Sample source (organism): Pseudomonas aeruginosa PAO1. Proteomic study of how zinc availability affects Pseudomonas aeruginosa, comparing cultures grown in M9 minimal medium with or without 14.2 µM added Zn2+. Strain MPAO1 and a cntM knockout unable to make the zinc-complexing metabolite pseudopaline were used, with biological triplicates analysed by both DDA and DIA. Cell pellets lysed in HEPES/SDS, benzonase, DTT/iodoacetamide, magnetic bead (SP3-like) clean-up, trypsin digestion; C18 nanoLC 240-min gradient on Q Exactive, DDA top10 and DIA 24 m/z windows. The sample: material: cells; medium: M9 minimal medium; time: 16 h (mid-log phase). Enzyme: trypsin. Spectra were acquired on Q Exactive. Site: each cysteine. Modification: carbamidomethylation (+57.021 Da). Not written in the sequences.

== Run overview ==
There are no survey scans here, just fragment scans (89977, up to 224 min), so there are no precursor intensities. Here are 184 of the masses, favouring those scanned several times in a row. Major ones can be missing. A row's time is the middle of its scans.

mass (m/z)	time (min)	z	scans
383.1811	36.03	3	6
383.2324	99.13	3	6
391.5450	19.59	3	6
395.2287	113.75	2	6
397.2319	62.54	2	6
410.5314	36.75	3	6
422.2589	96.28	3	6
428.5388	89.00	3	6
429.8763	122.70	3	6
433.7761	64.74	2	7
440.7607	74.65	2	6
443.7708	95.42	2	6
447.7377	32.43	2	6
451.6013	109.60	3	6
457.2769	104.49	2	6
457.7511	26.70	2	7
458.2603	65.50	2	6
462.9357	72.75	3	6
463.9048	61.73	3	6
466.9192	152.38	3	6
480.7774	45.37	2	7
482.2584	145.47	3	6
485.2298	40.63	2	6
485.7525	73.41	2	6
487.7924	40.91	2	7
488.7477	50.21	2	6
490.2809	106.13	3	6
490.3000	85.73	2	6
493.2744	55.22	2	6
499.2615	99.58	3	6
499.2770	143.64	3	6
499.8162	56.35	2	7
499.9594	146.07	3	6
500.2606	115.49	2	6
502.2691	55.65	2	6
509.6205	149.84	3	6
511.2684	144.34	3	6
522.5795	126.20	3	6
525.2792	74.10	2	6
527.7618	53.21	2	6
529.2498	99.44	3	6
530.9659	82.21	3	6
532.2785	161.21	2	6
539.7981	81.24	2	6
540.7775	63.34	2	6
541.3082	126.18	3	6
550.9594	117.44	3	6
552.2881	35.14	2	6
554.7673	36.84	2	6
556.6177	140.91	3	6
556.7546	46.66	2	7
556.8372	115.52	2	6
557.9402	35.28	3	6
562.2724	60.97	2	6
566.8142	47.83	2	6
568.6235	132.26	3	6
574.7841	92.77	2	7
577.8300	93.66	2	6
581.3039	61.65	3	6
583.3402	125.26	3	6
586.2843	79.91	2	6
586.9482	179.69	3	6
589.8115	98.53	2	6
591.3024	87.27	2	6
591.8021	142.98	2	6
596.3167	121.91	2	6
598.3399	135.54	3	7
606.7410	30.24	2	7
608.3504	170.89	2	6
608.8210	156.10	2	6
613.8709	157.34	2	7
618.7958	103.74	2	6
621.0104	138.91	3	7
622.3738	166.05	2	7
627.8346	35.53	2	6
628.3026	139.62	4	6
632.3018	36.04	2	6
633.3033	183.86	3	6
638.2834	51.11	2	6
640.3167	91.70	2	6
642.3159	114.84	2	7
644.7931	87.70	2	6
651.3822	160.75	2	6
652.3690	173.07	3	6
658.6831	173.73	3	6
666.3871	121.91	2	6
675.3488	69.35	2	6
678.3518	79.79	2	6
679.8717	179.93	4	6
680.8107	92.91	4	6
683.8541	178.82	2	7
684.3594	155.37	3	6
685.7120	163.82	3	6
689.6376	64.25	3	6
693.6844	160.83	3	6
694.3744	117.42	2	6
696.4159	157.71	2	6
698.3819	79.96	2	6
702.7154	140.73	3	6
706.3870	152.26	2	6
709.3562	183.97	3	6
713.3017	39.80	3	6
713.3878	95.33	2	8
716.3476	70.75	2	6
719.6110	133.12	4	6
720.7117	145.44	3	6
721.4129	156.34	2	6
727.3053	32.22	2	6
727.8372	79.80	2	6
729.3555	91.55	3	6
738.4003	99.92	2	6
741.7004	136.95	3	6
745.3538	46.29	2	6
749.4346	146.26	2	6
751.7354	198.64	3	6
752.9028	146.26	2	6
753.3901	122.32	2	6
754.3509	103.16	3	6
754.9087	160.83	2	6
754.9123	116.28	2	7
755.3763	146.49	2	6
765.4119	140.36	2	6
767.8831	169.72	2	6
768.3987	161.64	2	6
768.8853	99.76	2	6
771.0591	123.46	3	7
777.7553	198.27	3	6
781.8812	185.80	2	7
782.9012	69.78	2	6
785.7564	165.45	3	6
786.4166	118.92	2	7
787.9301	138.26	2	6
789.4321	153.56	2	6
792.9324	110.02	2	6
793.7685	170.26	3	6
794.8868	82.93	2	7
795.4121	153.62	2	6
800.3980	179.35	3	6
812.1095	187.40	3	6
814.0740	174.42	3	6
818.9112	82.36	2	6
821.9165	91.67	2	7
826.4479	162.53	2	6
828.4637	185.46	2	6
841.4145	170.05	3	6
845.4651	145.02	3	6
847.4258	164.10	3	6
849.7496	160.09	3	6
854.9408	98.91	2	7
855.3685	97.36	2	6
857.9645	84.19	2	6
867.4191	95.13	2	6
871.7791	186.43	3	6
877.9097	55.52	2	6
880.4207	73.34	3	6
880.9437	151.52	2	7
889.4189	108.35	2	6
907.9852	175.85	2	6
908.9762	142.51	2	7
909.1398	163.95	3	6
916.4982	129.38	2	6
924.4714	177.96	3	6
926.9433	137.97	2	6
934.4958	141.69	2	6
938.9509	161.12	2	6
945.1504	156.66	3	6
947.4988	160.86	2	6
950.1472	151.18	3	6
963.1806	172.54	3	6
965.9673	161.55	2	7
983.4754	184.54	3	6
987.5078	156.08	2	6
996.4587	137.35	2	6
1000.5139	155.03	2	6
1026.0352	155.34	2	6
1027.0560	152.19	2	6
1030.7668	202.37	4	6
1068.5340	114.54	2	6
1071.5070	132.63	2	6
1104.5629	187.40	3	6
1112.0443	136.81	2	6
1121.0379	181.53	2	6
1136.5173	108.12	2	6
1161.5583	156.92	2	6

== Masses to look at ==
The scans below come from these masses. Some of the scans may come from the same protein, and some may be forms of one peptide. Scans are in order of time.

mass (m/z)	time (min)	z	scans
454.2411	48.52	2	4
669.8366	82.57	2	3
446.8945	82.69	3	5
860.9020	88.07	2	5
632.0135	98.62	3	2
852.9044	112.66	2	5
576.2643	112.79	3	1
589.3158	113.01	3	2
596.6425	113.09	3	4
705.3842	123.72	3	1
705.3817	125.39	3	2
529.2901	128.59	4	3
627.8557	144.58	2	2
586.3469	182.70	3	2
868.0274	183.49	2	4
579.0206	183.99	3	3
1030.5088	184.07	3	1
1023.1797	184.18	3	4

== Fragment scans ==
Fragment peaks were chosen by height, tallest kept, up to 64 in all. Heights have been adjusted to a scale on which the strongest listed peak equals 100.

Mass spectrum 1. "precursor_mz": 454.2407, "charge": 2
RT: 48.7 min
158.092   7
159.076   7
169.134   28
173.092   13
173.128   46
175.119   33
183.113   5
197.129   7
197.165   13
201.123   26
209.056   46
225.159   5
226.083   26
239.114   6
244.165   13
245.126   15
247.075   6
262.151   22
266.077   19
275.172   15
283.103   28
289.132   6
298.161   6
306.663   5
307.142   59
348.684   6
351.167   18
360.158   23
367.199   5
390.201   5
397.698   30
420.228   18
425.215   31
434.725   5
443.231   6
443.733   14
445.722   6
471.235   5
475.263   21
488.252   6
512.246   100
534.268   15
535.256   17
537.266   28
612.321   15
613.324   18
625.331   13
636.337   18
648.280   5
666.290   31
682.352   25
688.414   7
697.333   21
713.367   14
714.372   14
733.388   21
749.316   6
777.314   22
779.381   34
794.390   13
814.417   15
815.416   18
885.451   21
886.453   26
Ranked matches:
1. KLMDICK, 0.99
Protein: Beta sliding clamp (dnaN, Q9I7C4)
Assignments: 307.14 = y2; 779.38 = y6; 666.29 = y5; 420.23 = y3; 535.26 = y4; 289.13 = y2-18; 488.25 = b4; 445.72 = precursor-17^2; 225.16 = b2-17; 648.28 = y5-18; 471.24 = b4-17
Looks chimeric with: GTLSIATTHTQAR (3+), giving 159.08 = b2; 175.12 = y1; 475.26 = y4; 612.32 = y5; 713.37 = y6; 814.42 = y7; 885.45 = y8

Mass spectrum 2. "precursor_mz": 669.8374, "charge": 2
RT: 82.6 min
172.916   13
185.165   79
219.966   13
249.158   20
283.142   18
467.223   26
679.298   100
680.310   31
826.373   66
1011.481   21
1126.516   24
Ranked matches:
1. LVDGKFPDYER, 0.99
Protein: Beta sliding clamp (dnaN, Q9I7C4)
Assignments: 679.30 = y5; 185.17 = a2; 826.37 = y6; 467.22 = y3; 1126.52 = y9; 1011.48 = y8

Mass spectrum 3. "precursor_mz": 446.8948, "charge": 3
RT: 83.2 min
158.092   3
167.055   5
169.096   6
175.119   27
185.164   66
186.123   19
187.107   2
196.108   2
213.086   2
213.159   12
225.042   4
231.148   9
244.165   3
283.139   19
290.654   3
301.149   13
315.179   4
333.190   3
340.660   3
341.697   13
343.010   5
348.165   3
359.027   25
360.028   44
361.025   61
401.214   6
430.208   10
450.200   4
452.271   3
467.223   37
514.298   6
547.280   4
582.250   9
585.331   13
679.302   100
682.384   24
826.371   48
Same neutral mass as scan 2, in a different charge state. Shared peaks include that scan's y3, y5 and y6.
Ranked matches:
1. LVDGKFPDYER, 0.99
Protein: Beta sliding clamp (dnaN, Q9I7C4)
Assignments: 679.30 = y5; 185.16 = a2; 826.37 = y6; 467.22 = y3; 175.12 = y1; 186.12 = internal GK; 301.15 = internal DGK; 213.16 = b2; 582.25 = y4; 450.20 = y3-17; 333.19 = internal GKF; 158.09 = y1-17; 213.09 = internal PD
Looks chimeric with: VLPALPER (2+), giving 401.21 = y3; 514.30 = y4; 585.33 = y5; 682.38 = y6

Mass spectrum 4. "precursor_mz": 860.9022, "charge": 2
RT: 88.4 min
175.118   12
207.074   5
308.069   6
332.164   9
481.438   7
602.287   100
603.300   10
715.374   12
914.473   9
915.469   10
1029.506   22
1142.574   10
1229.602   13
Ranked matches:
1. LAM(+15.99)CSLDAQIPSQDR, 0.99
Protein: Beta sliding clamp (dnaN, Q9I7C4)
Assignments: 602.29 = y5; 1029.51 = y9; 1229.60 = y11; 175.12 = y1; 715.37 = y6; 1142.57 = y10; 914.47 = y8; 332.16 = b3

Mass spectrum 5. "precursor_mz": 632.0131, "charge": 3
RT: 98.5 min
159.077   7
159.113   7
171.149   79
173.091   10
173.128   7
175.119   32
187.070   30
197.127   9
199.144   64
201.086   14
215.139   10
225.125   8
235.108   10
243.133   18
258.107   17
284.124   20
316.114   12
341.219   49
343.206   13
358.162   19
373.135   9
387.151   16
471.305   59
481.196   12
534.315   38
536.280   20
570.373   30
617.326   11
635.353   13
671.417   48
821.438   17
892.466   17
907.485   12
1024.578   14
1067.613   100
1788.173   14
Ranked matches:
1. VVLEDAAEPGEITVPARK, 0.90
Protein: Beta sliding clamp (dnaN, Q9I7C4)
Assignments: 1067.61 = y10; 171.15 = a2; 199.14 = b2; 471.31 = y4; 671.42 = y6; 534.32 = y10^2; 570.37 = y5; 187.07 = internal DA; 284.12 = internal EPG; 358.16 = internal LED; 243.13 = internal LE; 258.11 = internal DAA; 387.15 = internal EDAA; 201.09 = internal AE; 316.11 = internal EDA; 215.14 = internal IT; 173.09 = internal AE-28; 197.13 = internal VP; 225.13 = internal LE-18; 159.08 = internal DA-28

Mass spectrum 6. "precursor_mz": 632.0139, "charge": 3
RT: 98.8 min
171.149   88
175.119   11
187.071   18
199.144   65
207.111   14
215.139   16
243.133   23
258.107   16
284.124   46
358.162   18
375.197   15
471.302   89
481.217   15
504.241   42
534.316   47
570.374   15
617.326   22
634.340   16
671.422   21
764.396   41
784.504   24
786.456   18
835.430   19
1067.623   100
The same precursor as scan 5 and at about the same time. The peaks in common include that scan's b2, y4, y5, y6, y10 and y10^2.
Ranked matches:
1. VVLEDAAEPGEITVPARK, 0.90
Protein: Beta sliding clamp (dnaN, Q9I7C4)
Assignments: 1067.62 = y10; 471.30 = y4; 171.15 = a2; 199.14 = b2; 534.32 = y10^2; 284.12 = internal EPG; 784.50 = y7; 243.13 = internal LE; 671.42 = y6; 187.07 = internal DA; 358.16 = internal LED; 215.14 = internal IT; 258.11 = internal DAA; 570.37 = y5

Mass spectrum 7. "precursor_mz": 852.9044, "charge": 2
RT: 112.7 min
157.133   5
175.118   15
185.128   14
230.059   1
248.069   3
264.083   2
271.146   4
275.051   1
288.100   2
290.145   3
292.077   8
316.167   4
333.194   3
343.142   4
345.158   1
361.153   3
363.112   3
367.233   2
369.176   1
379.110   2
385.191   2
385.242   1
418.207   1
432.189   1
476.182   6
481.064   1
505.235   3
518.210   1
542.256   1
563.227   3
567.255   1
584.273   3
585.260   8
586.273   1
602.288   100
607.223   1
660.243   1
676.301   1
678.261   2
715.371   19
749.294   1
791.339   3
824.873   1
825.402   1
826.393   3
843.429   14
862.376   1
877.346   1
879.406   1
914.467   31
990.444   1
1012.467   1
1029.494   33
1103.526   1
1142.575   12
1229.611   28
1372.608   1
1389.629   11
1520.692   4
Compared with scan 4, the neutral mass is about 16.00 Da lighter. The peaks in common include scan 4's y1, y5, y6, y8, y9, y10 and y11. Moved by the same mass: that scan's b3 to 316.17.
Ranked matches:
1. LAMCSLDAQIPSQDR, 0.99
Protein: Beta sliding clamp (dnaN, Q9I7C4)
Assignments: 602.29 = y5; 1029.49 = y9; 914.47 = y8; 1229.61 = y11; 715.37 = y6; 175.12 = y1; 843.43 = y7; 185.13 = b2; 1142.58 = y10; 1389.63 = y12; 585.26 = y5-17; 292.08 = internal MC; 476.18 = internal CSLD; 157.13 = a2; 1520.69 = y13; 316.17 = b3; 343.14 = internal CSL-18; 505.24 = y4; 791.34 = b7; 363.11 = internal AMC; 584.27 = y5-18; 290.15 = y2; 563.23 = b5; 248.07 = internal CS; 361.15 = internal CSL; 264.08 = internal MC-28; 379.11 = internal MCS; 1012.47 = y9-17; 862.38 = b8; 1372.61 = y12-17; 990.44 = b9; 230.06 = internal CS-18; 418.21 = y3; 1103.53 = b10

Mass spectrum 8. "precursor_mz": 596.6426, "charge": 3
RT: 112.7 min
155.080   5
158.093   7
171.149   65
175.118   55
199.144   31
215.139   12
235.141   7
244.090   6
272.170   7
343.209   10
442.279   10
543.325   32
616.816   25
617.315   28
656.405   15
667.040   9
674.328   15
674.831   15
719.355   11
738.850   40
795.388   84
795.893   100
Ranked matches:
1. VVLEDAAEPGEITVPAR and a sodium ion in place of a proton (+21.982 Da), position not fixed by the fragments, 0.90
Protein: Beta sliding clamp (dnaN, Q9I7C4)
Assignments: 795.89 = y15^2 isotope; 795.39 = y15^2; 171.15 = a2; 175.12 = y1; 738.85 = y14^2; 543.33 = y5; 199.14 = b2; 617.32 = y12^2 isotope; 616.82 = y12^2; 674.83 = y13^2 isotope; 674.33 = y13^2; 656.41 = y6; 215.14 = internal IT; 442.28 = y4; 343.21 = y3; 158.09 = y1-17; 272.17 = y5^2; 155.08 = internal PG

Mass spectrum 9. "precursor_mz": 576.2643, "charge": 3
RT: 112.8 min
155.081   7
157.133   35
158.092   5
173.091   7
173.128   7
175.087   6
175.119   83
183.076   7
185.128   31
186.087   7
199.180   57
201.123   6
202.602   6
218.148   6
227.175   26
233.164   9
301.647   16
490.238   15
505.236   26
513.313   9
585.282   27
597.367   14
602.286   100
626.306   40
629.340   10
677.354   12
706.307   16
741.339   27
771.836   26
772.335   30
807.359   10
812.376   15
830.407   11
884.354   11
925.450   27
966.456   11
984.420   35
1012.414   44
Relative to scan 7, this peptide measures about 21.98 Da heavier. Shared peaks include scan 7's b2, y1, y4 and y5. Moved by the same mass: scan 7's b8 to 884.35, b9 to 1012.41.
Ranked matches:
1. LAMCSLDAQIPSQDR + a sodium ion in place of a proton (+21.982 Da) (site open), 0.90
Protein: Beta sliding clamp (dnaN, Q9I7C4)
Assignments: 602.29 = y5; 175.12 = y1; 1012.41 = b9; 626.31 = y11^2; 157.13 = a2; 984.42 = a9; 185.13 = b2; 772.34 = y13^2 isotope; 505.24 = y4; 771.84 = y13^2; 706.31 = y12^2; 301.65 = y5^2; 884.35 = b8; 807.36 = y14^2; 173.13 = internal SL-28; 201.12 = internal SL; 158.09 = y1-17

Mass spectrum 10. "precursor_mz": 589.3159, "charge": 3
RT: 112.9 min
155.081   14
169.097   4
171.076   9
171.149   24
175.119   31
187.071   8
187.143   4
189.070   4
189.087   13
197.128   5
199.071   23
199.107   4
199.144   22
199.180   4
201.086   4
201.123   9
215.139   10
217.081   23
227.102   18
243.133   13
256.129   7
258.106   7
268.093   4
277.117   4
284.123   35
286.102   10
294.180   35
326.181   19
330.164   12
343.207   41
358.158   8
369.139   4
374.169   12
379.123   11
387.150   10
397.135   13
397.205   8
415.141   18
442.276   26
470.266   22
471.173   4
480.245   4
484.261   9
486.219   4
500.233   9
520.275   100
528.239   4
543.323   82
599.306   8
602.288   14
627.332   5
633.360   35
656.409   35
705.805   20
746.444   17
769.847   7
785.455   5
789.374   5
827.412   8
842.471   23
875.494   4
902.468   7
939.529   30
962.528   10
Relative to scan 8, the neutral mass is about 21.98 Da lighter. Shared peaks include scan 8's b2, y1, y3, y4, y5 and y6.
Ranked matches:
1. VVLEDAAEPGEITVPAR, 0.99
Protein: Beta sliding clamp (dnaN, Q9I7C4)
Assignments: 543.32 = y5; 343.21 = y3; 656.41 = y6; 284.12 = internal EPG; 175.12 = y1; 939.53 = y9; 442.28 = y4; 171.15 = a2; 842.47 = y8; 199.14 = b2; 470.27 = y9^2; 326.18 = y3-17; 387.15 = internal EDAA; 358.16 = internal LED; 397.21 = internal PGEI; 827.41 = b8; 258.11 = internal DAA; 785.46 = y7; 627.33 = b6

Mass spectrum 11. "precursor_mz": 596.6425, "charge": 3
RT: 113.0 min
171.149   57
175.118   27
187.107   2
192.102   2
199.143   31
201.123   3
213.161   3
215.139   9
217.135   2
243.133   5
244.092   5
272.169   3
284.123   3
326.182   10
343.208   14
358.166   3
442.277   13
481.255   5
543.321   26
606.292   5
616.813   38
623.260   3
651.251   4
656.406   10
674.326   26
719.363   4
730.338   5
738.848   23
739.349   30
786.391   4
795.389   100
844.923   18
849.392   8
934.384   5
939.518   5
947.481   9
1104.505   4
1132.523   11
The same precursor as scan 8 and at about the same time. Shared peaks include scan 8's y3, y4, y5, y6, y12^2, y13^2, y14^2 and y15^2.
Ranked matches:
1. VVLEDAAEPGEITVPAR plus a sodium ion in place of a proton (+21.982 Da), site not determined, 0.90
Protein: Beta sliding clamp (dnaN, Q9I7C4)
Assignments: 795.39 = y15^2; 171.15 = a2; 616.81 = y12^2; 199.14 = b2; 739.35 = y14^2 isotope; 175.12 = y1; 543.32 = y5; 674.33 = y13^2; 738.85 = y14^2; 844.92 = y16^2; 343.21 = y3; 442.28 = y4; 656.41 = y6; 326.18 = y3-17; 215.14 = internal IT; 849.39 = b8; 939.52 = y9; 243.13 = internal LE; 730.34 = y14-17^2; 786.39 = y15-18^2; 201.12 = internal TV; 284.12 = internal PGE; 213.16 = internal VL

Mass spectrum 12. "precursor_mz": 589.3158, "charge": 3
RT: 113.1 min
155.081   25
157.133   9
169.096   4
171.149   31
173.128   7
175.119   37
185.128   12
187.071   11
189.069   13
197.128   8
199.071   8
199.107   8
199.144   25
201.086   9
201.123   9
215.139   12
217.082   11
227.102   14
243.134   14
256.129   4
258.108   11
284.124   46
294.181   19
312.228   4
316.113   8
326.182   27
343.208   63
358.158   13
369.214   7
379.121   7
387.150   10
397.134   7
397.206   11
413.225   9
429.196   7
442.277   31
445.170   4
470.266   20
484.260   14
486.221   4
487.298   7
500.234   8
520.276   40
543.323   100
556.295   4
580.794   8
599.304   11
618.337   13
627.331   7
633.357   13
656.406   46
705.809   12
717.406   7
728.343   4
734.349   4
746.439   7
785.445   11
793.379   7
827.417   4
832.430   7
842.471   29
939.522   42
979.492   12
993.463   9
Same precursor as scan 10 and at about the same time. The peaks in common include that scan's y3, y4, y5, y6, y7, y8, y9 and y9^2.
Ranked matches:
1. VVLEDAAEPGEITVPAR, 0.99
Protein: Beta sliding clamp (dnaN, Q9I7C4)
Assignments: 543.32 = y5; 343.21 = y3; 284.12 = internal EPG; 656.41 = y6; 939.52 = y9; 175.12 = y1; 442.28 = y4; 171.15 = a2; 842.47 = y8; 326.18 = y3-17; 155.08 = internal PG; 199.14 = b2; 470.27 = y9^2; 243.13 = internal LE; 227.10 = internal EP; 358.16 = internal LED; 215.14 = internal IT; 258.11 = internal DAA; 785.45 = y7; 397.21 = internal PGEI; 187.07 = internal DA; 387.15 = internal EDAA; 201.09 = internal AE; 201.12 = internal TV; 413.23 = y8-17^2; 197.13 = internal VP; 199.11 = internal EP-28; 316.11 = internal EDA; 627.33 = b6; 173.13 = internal TV-28; 369.21 = internal TVPA; 429.20 = internal LEDA; 312.23 = b3; 827.42 = b8; 169.10 = internal PA; 556.30 = b5

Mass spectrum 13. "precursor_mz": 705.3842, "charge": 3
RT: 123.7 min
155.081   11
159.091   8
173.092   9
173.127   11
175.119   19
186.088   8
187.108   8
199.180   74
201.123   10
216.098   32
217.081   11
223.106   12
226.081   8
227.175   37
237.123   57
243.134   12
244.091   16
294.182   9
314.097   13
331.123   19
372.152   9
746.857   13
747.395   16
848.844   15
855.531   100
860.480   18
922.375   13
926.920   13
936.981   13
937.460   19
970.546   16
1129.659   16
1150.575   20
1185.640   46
Ranked matches:
1. LLTEQDGEVGIVLGQHHIR, 0.90
Protein: Beta sliding clamp (dnaN, Q9I7C4)
Assignments: 199.18 = a2; 227.18 = b2; 175.12 = y1; 860.48 = y7; 747.40 = y6; 1129.66 = y10

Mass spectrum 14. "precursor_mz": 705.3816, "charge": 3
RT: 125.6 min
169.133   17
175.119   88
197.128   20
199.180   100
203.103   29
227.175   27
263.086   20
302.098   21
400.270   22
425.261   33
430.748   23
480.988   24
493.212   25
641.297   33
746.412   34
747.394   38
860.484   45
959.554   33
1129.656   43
The same precursor as scan 13, but 2 min later. Shared peaks include that scan's b2, y1, y6, y7 and y10.
Ranked matches:
1. LLTEQDGEVGIVLGQHHIR, 0.90
Protein: Beta sliding clamp (dnaN, Q9I7C4)
Assignments: 199.18 = a2; 175.12 = y1; 860.48 = y7; 1129.66 = y10; 747.39 = y6; 959.55 = y8; 425.26 = y3; 227.18 = b2; 430.75 = y7^2; 302.10 = internal DGE

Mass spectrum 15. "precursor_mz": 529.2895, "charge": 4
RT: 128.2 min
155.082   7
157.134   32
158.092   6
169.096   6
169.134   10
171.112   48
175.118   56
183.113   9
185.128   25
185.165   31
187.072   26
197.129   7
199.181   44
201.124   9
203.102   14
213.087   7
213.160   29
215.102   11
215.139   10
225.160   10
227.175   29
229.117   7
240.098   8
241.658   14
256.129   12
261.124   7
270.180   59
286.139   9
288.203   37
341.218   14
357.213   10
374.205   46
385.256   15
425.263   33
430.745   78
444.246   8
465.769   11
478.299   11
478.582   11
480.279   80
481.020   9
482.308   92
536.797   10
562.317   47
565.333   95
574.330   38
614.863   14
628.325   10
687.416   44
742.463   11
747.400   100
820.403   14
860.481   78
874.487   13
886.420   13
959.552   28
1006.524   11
Same neutral mass as scan 13, at another charge, but 5 min later. Recurring here: that scan's b2, y1, y6 and y7.
Ranked matches:
1. LLTEQDGEVGIVLGQHHIR, 0.99
Protein: Beta sliding clamp (dnaN, Q9I7C4)
Assignments: 747.40 = y6; 565.33 = y10^2; 480.28 = y8^2; 430.75 = y7^2; 860.48 = y7; 270.18 = internal VGI; 175.12 = y1; 171.11 = internal GI; 562.32 = y4; 374.21 = y6^2; 199.18 = a2; 288.20 = y2; 425.26 = y3; 185.17 = internal IV-28; 227.18 = b2; 213.16 = internal IV; 959.55 = y8; 187.07 = internal GE; 614.86 = y11^2; 886.42 = b8; 215.14 = internal LT; 201.12 = internal EV-28; 286.14 = internal GEV; 229.12 = internal EV; 197.13 = internal LT-18; 158.09 = y1-17

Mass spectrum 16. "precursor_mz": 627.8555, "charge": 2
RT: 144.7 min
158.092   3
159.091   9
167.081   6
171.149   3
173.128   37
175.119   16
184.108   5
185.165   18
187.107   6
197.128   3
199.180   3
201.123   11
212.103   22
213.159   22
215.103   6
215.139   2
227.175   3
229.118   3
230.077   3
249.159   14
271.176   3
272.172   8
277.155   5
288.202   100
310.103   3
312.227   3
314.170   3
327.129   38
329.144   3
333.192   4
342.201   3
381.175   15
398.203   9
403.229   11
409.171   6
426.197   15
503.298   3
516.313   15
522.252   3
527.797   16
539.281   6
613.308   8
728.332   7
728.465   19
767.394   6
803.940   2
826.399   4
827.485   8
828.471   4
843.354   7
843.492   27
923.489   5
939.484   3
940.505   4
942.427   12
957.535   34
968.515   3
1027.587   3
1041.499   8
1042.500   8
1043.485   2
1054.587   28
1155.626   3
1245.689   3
Ranked matches:
1. SLPNDVLIDIR, 0.99
Protein: Beta sliding clamp (dnaN, Q9I7C4)
Assignments: 288.20 = y2; 327.13 = internal PND; 173.13 = a2; 957.54 = y8; 1054.59 = y9; 843.49 = y7; 212.10 = internal PN; 213.16 = internal VL; 728.47 = y6; 185.17 = internal VL-28; 175.12 = y1; 527.80 = y9^2; 426.20 = internal PNDV; 516.31 = y4; 403.23 = y3; 201.12 = b2; 539.28 = internal PNDVL; 187.11 = internal DV-28; 215.10 = internal DV; 184.11 = internal PN-28; 940.51 = y8-17; 329.14 = internal NDV; 229.12 = internal ID; 342.20 = internal LID; 230.08 = internal ND; 199.18 = internal LI-28; 227.18 = internal LI; 158.09 = y1-17; 271.18 = y2-17

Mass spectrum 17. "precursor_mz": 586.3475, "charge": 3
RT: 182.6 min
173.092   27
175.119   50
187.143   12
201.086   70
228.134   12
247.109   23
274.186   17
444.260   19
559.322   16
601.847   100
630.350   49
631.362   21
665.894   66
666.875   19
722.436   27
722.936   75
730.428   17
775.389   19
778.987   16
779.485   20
Ranked matches: unknown

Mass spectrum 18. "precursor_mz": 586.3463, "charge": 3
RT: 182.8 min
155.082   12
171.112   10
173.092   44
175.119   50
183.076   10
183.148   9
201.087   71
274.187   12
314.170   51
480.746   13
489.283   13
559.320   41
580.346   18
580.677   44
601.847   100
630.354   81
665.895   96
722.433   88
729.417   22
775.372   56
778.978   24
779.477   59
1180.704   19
Ranked matches: none found

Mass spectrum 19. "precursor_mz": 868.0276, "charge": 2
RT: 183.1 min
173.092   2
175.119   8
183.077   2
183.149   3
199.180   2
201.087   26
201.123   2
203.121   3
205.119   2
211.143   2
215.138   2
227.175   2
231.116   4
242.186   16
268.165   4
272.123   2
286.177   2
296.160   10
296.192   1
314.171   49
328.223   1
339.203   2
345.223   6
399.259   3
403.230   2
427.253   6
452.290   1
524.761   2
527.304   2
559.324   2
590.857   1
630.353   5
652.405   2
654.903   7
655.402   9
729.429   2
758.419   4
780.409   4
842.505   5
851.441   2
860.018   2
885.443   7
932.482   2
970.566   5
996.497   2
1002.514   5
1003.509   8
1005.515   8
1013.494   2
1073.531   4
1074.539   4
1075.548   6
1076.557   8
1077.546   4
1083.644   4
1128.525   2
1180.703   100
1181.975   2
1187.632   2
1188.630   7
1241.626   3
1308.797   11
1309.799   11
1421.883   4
Ranked matches:
1. EALLKPLQLVAGVVER, 0.99
Protein: Beta sliding clamp (dnaN, Q9I7C4)
Assignments: 1180.70 = y11; 314.17 = b3; 201.09 = b2; 242.19 = internal LK; 1309.80 = y12 isotope; 1308.80 = y12; 296.16 = b3-18; 655.40 = y12^2 isotope; 175.12 = y1; 654.90 = y12^2; 427.25 = b4; 970.57 = y9; 630.35 = y6; 842.51 = y8; 1421.88 = y13; 1083.64 = y10; 399.26 = a4; 183.15 = internal PL-28; 403.23 = y3; 339.20 = internal PLQ; 729.43 = y7; 286.18 = a3; 173.09 = a2; 211.14 = internal PL; 559.32 = y5; 199.18 = internal LL-28; 652.41 = b6; 183.08 = b2-18; 227.18 = internal LL; 590.86 = y11^2

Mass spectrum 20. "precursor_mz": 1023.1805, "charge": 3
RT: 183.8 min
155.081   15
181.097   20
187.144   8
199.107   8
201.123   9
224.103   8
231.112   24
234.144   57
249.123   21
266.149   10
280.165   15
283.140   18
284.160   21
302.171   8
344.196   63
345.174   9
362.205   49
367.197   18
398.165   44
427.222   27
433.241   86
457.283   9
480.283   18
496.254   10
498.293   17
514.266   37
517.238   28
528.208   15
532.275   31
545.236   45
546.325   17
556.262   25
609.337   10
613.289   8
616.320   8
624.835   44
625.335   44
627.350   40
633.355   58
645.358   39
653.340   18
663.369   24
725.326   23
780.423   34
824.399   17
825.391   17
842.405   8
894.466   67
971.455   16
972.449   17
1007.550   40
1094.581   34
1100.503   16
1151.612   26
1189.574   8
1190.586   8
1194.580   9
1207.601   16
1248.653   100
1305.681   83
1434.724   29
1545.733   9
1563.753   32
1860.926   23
Ranked matches:
1. FTLSTLPANDFPTVEEGPGSLNFSIAQSK, 0.99
Protein: Beta sliding clamp (dnaN, Q9I7C4)
Assignments: 1248.65 = y12; 433.24 = y4; 1305.68 = y13; 894.47 = y8; 344.20 = b3-18; 633.36 = y6; 234.14 = y2; 362.21 = b3; 545.24 = internal PANDF; 625.34 = y12^2 isotope; 624.84 = y12^2; 398.17 = internal PAND; 1007.55 = y9; 645.36 = b6-18; 780.42 = y7; 1094.58 = y10; 1563.75 = y15; 532.28 = b5-18; 1434.72 = y14; 1151.61 = y11; 556.26 = internal PTVEE; 231.11 = b2-18; 663.37 = b6; 1860.93 = y18; 249.12 = b2; 284.16 = internal TLS-18; 181.10 = internal PT-18; 653.34 = y13^2; 283.14 = internal PAN; 546.33 = y5; 1207.60 = b11; 155.08 = internal GP; 1545.73 = y15-18; 345.17 = y3-17; 201.12 = internal LS; 1194.58 = y23-17^2; 1190.59 = b11-17; 1189.57 = b11-18; 199.11 = internal PT; 616.32 = y6-17; 302.17 = internal TLS

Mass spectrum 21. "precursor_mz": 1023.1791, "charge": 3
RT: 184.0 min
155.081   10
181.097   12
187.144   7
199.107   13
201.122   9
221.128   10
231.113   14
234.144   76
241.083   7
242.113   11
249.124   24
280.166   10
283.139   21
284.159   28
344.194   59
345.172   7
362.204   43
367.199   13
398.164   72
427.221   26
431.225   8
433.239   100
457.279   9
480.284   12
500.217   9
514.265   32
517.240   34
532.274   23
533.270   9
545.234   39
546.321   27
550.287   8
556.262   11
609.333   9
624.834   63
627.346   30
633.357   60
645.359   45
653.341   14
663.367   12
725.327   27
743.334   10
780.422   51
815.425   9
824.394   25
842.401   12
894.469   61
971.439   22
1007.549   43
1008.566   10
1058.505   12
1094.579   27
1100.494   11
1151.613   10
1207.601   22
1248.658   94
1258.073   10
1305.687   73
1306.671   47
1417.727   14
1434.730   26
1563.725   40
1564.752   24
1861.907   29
Same precursor as scan 20 and at about the same time. Recurring here: that scan's y9, y10, y11, y12, y12^2, y13, y13^2 and y14.
Ranked matches:
1. FTLSTLPANDFPTVEEGPGSLNFSIAQSK, 0.99
Protein: Beta sliding clamp (dnaN, Q9I7C4)
Assignments: 433.24 = y4; 1248.66 = y12; 234.14 = y2; 1305.69 = y13; 398.16 = internal PAND; 624.83 = y12^2; 894.47 = y8; 633.36 = y6; 344.19 = b3-18; 780.42 = y7; 645.36 = b6-18; 1007.55 = y9; 362.20 = b3; 545.23 = internal PANDF; 546.32 = y5; 1094.58 = y10; 427.22 = internal PTVE; 1434.73 = y14; 249.12 = b2; 532.27 = b5-18; 1207.60 = b11; 283.14 = internal PAN; 231.11 = b2-18; 653.34 = y13^2; 199.11 = internal PT; 181.10 = internal PT-18; 663.37 = b6; 556.26 = internal PTVEE; 242.11 = internal PGS; 1151.61 = y11; 155.08 = internal GP; 221.13 = a2; 201.12 = internal LS; 431.23 = b4-18; 550.29 = b5; 345.17 = y3-17

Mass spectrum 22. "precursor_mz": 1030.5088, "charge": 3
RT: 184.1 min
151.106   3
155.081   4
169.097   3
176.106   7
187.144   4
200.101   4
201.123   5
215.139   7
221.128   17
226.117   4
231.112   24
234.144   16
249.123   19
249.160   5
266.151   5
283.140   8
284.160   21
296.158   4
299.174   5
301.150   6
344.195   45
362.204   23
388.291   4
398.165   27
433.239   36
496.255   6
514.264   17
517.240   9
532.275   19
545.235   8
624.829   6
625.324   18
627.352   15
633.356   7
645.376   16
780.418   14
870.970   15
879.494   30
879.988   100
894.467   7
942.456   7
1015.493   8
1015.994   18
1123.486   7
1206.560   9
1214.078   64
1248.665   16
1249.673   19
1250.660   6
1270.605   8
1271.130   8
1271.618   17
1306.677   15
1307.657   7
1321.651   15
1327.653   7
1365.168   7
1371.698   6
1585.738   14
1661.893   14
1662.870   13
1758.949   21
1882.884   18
Ranked matches:
1. FTLSTLPANDFPTVEEGPGSLNFSIAQSK + a sodium ion in place of a proton (+21.982 Da) (site open), 0.40
2. anything else, 0.60
Protein: Beta sliding clamp (dnaN, Q9I7C4), if the peptide is right
Assignments: 1214.08 = y23^2; 344.20 = b3-18; 433.24 = y4; 398.17 = internal PAND; 231.11 = b2-18; 362.20 = b3; 249.12 = b2; 532.28 = b5-18; 1249.67 = y12 isotope; 1015.99 = y19^2 isotope; 1882.88 = y18; 221.13 = a2; 1248.67 = y12; 234.14 = y2; 1585.74 = y15; 780.42 = y7; 545.24 = internal PANDF; 1015.49 = y19^2; 1270.61 = y24^2; 283.14 = internal PAN; 633.36 = y6; 894.47 = y8; 624.83 = y12^2

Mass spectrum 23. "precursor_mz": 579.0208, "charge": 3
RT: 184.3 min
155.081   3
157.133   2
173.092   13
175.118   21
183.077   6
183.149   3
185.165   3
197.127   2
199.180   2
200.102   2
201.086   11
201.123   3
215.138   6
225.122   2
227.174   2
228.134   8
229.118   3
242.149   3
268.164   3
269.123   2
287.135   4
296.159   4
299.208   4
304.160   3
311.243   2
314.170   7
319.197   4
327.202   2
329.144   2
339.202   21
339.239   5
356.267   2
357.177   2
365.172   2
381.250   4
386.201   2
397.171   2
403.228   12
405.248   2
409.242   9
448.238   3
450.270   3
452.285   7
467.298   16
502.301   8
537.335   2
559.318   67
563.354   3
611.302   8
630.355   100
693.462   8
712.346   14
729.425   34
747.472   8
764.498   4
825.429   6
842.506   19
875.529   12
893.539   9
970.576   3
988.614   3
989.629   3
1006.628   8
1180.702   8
The same neutral mass as scan 19, in a different charge state. Recurring here: scan 19's b3, y1, y3, y5, y6, y7, y8 and y11.
Ranked matches:
1. EALLKPLQLVAGVVER, 0.99
Protein: Beta sliding clamp (dnaN, Q9I7C4)
Assignments: 630.36 = y6; 559.32 = y5; 729.43 = y7; 175.12 = y1; 339.20 = internal PLQ; 842.51 = y8; 467.30 = internal KPLQ; 173.09 = a2; 875.53 = b8-18; 403.23 = y3; 201.09 = b2; 893.54 = b8; 409.24 = b4-18; 228.13 = internal VAG; 502.30 = y4; 1180.70 = y11; 1006.63 = b9; 747.47 = b7-18; 452.29 = internal PLQL; 314.17 = b3; 183.08 = b2-18; 339.24 = internal LKP; 287.14 = y2-17; 296.16 = b3-18; 988.61 = b9-18; 304.16 = y2; 242.15 = internal LQ; 201.12 = internal VE-28; 229.12 = internal VE; 327.20 = internal VAGV; 386.20 = y3-17; 537.34 = b5-18; 227.17 = internal LL; 199.18 = internal LL-28
Looks chimeric with: ELAQEVGALLTYEATK (3+), giving 319.20 = y3; 448.24 = y4; 611.30 = y5; 712.35 = y6; 825.43 = y7

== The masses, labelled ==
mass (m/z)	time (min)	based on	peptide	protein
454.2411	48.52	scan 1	KLMDICK	dnaN
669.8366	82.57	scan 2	LVDGKFPDYER	dnaN
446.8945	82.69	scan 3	LVDGKFPDYER	dnaN
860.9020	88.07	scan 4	LAM(+15.99)CSLDAQIPSQDR	dnaN
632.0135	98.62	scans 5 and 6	VVLEDAAEPGEITVPARK	dnaN
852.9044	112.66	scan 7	LAMCSLDAQIPSQDR	dnaN
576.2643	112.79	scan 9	LAMCSLDAQIPSQDR + a sodium ion in place of a proton (+21.982 Da) (site open)	dnaN
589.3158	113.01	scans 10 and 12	VVLEDAAEPGEITVPAR	dnaN
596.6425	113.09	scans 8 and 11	VVLEDAAEPGEITVPAR + a sodium ion in place of a proton (+21.982 Da) (site open)	dnaN
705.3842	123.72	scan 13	LLTEQDGEVGIVLGQHHIR	dnaN
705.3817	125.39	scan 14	LLTEQDGEVGIVLGQHHIR	dnaN
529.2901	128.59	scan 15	LLTEQDGEVGIVLGQHHIR	dnaN
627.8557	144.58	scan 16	SLPNDVLIDIR	dnaN
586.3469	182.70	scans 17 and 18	no label	-
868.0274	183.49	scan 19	EALLKPLQLVAGVVER	dnaN
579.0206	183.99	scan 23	EALLKPLQLVAGVVER	dnaN
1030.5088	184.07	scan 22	FTLSTLPANDFPTVEEGPGSLNFSIAQSK + a sodium ion in place of a proton (+21.982 Da) (site open) (only a guess)	dnaN, if the peptide is right
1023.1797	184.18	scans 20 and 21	FTLSTLPANDFPTVEEGPGSLNFSIAQSK	dnaN

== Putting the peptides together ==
- Scans 1, 2, 3, 4, 5, 6, 7, 8, 9, 10, 11, 12, 13, 14, 15, 16, 19, 20, 21 and 23: 9 peptides of Beta sliding clamp (dnaN, Q9I7C4). These scans cover residues 8-23, 57-91, 106-134, 177-191, 207-225 and 237-247 of its 367 residues. Scan 22 may belong here too.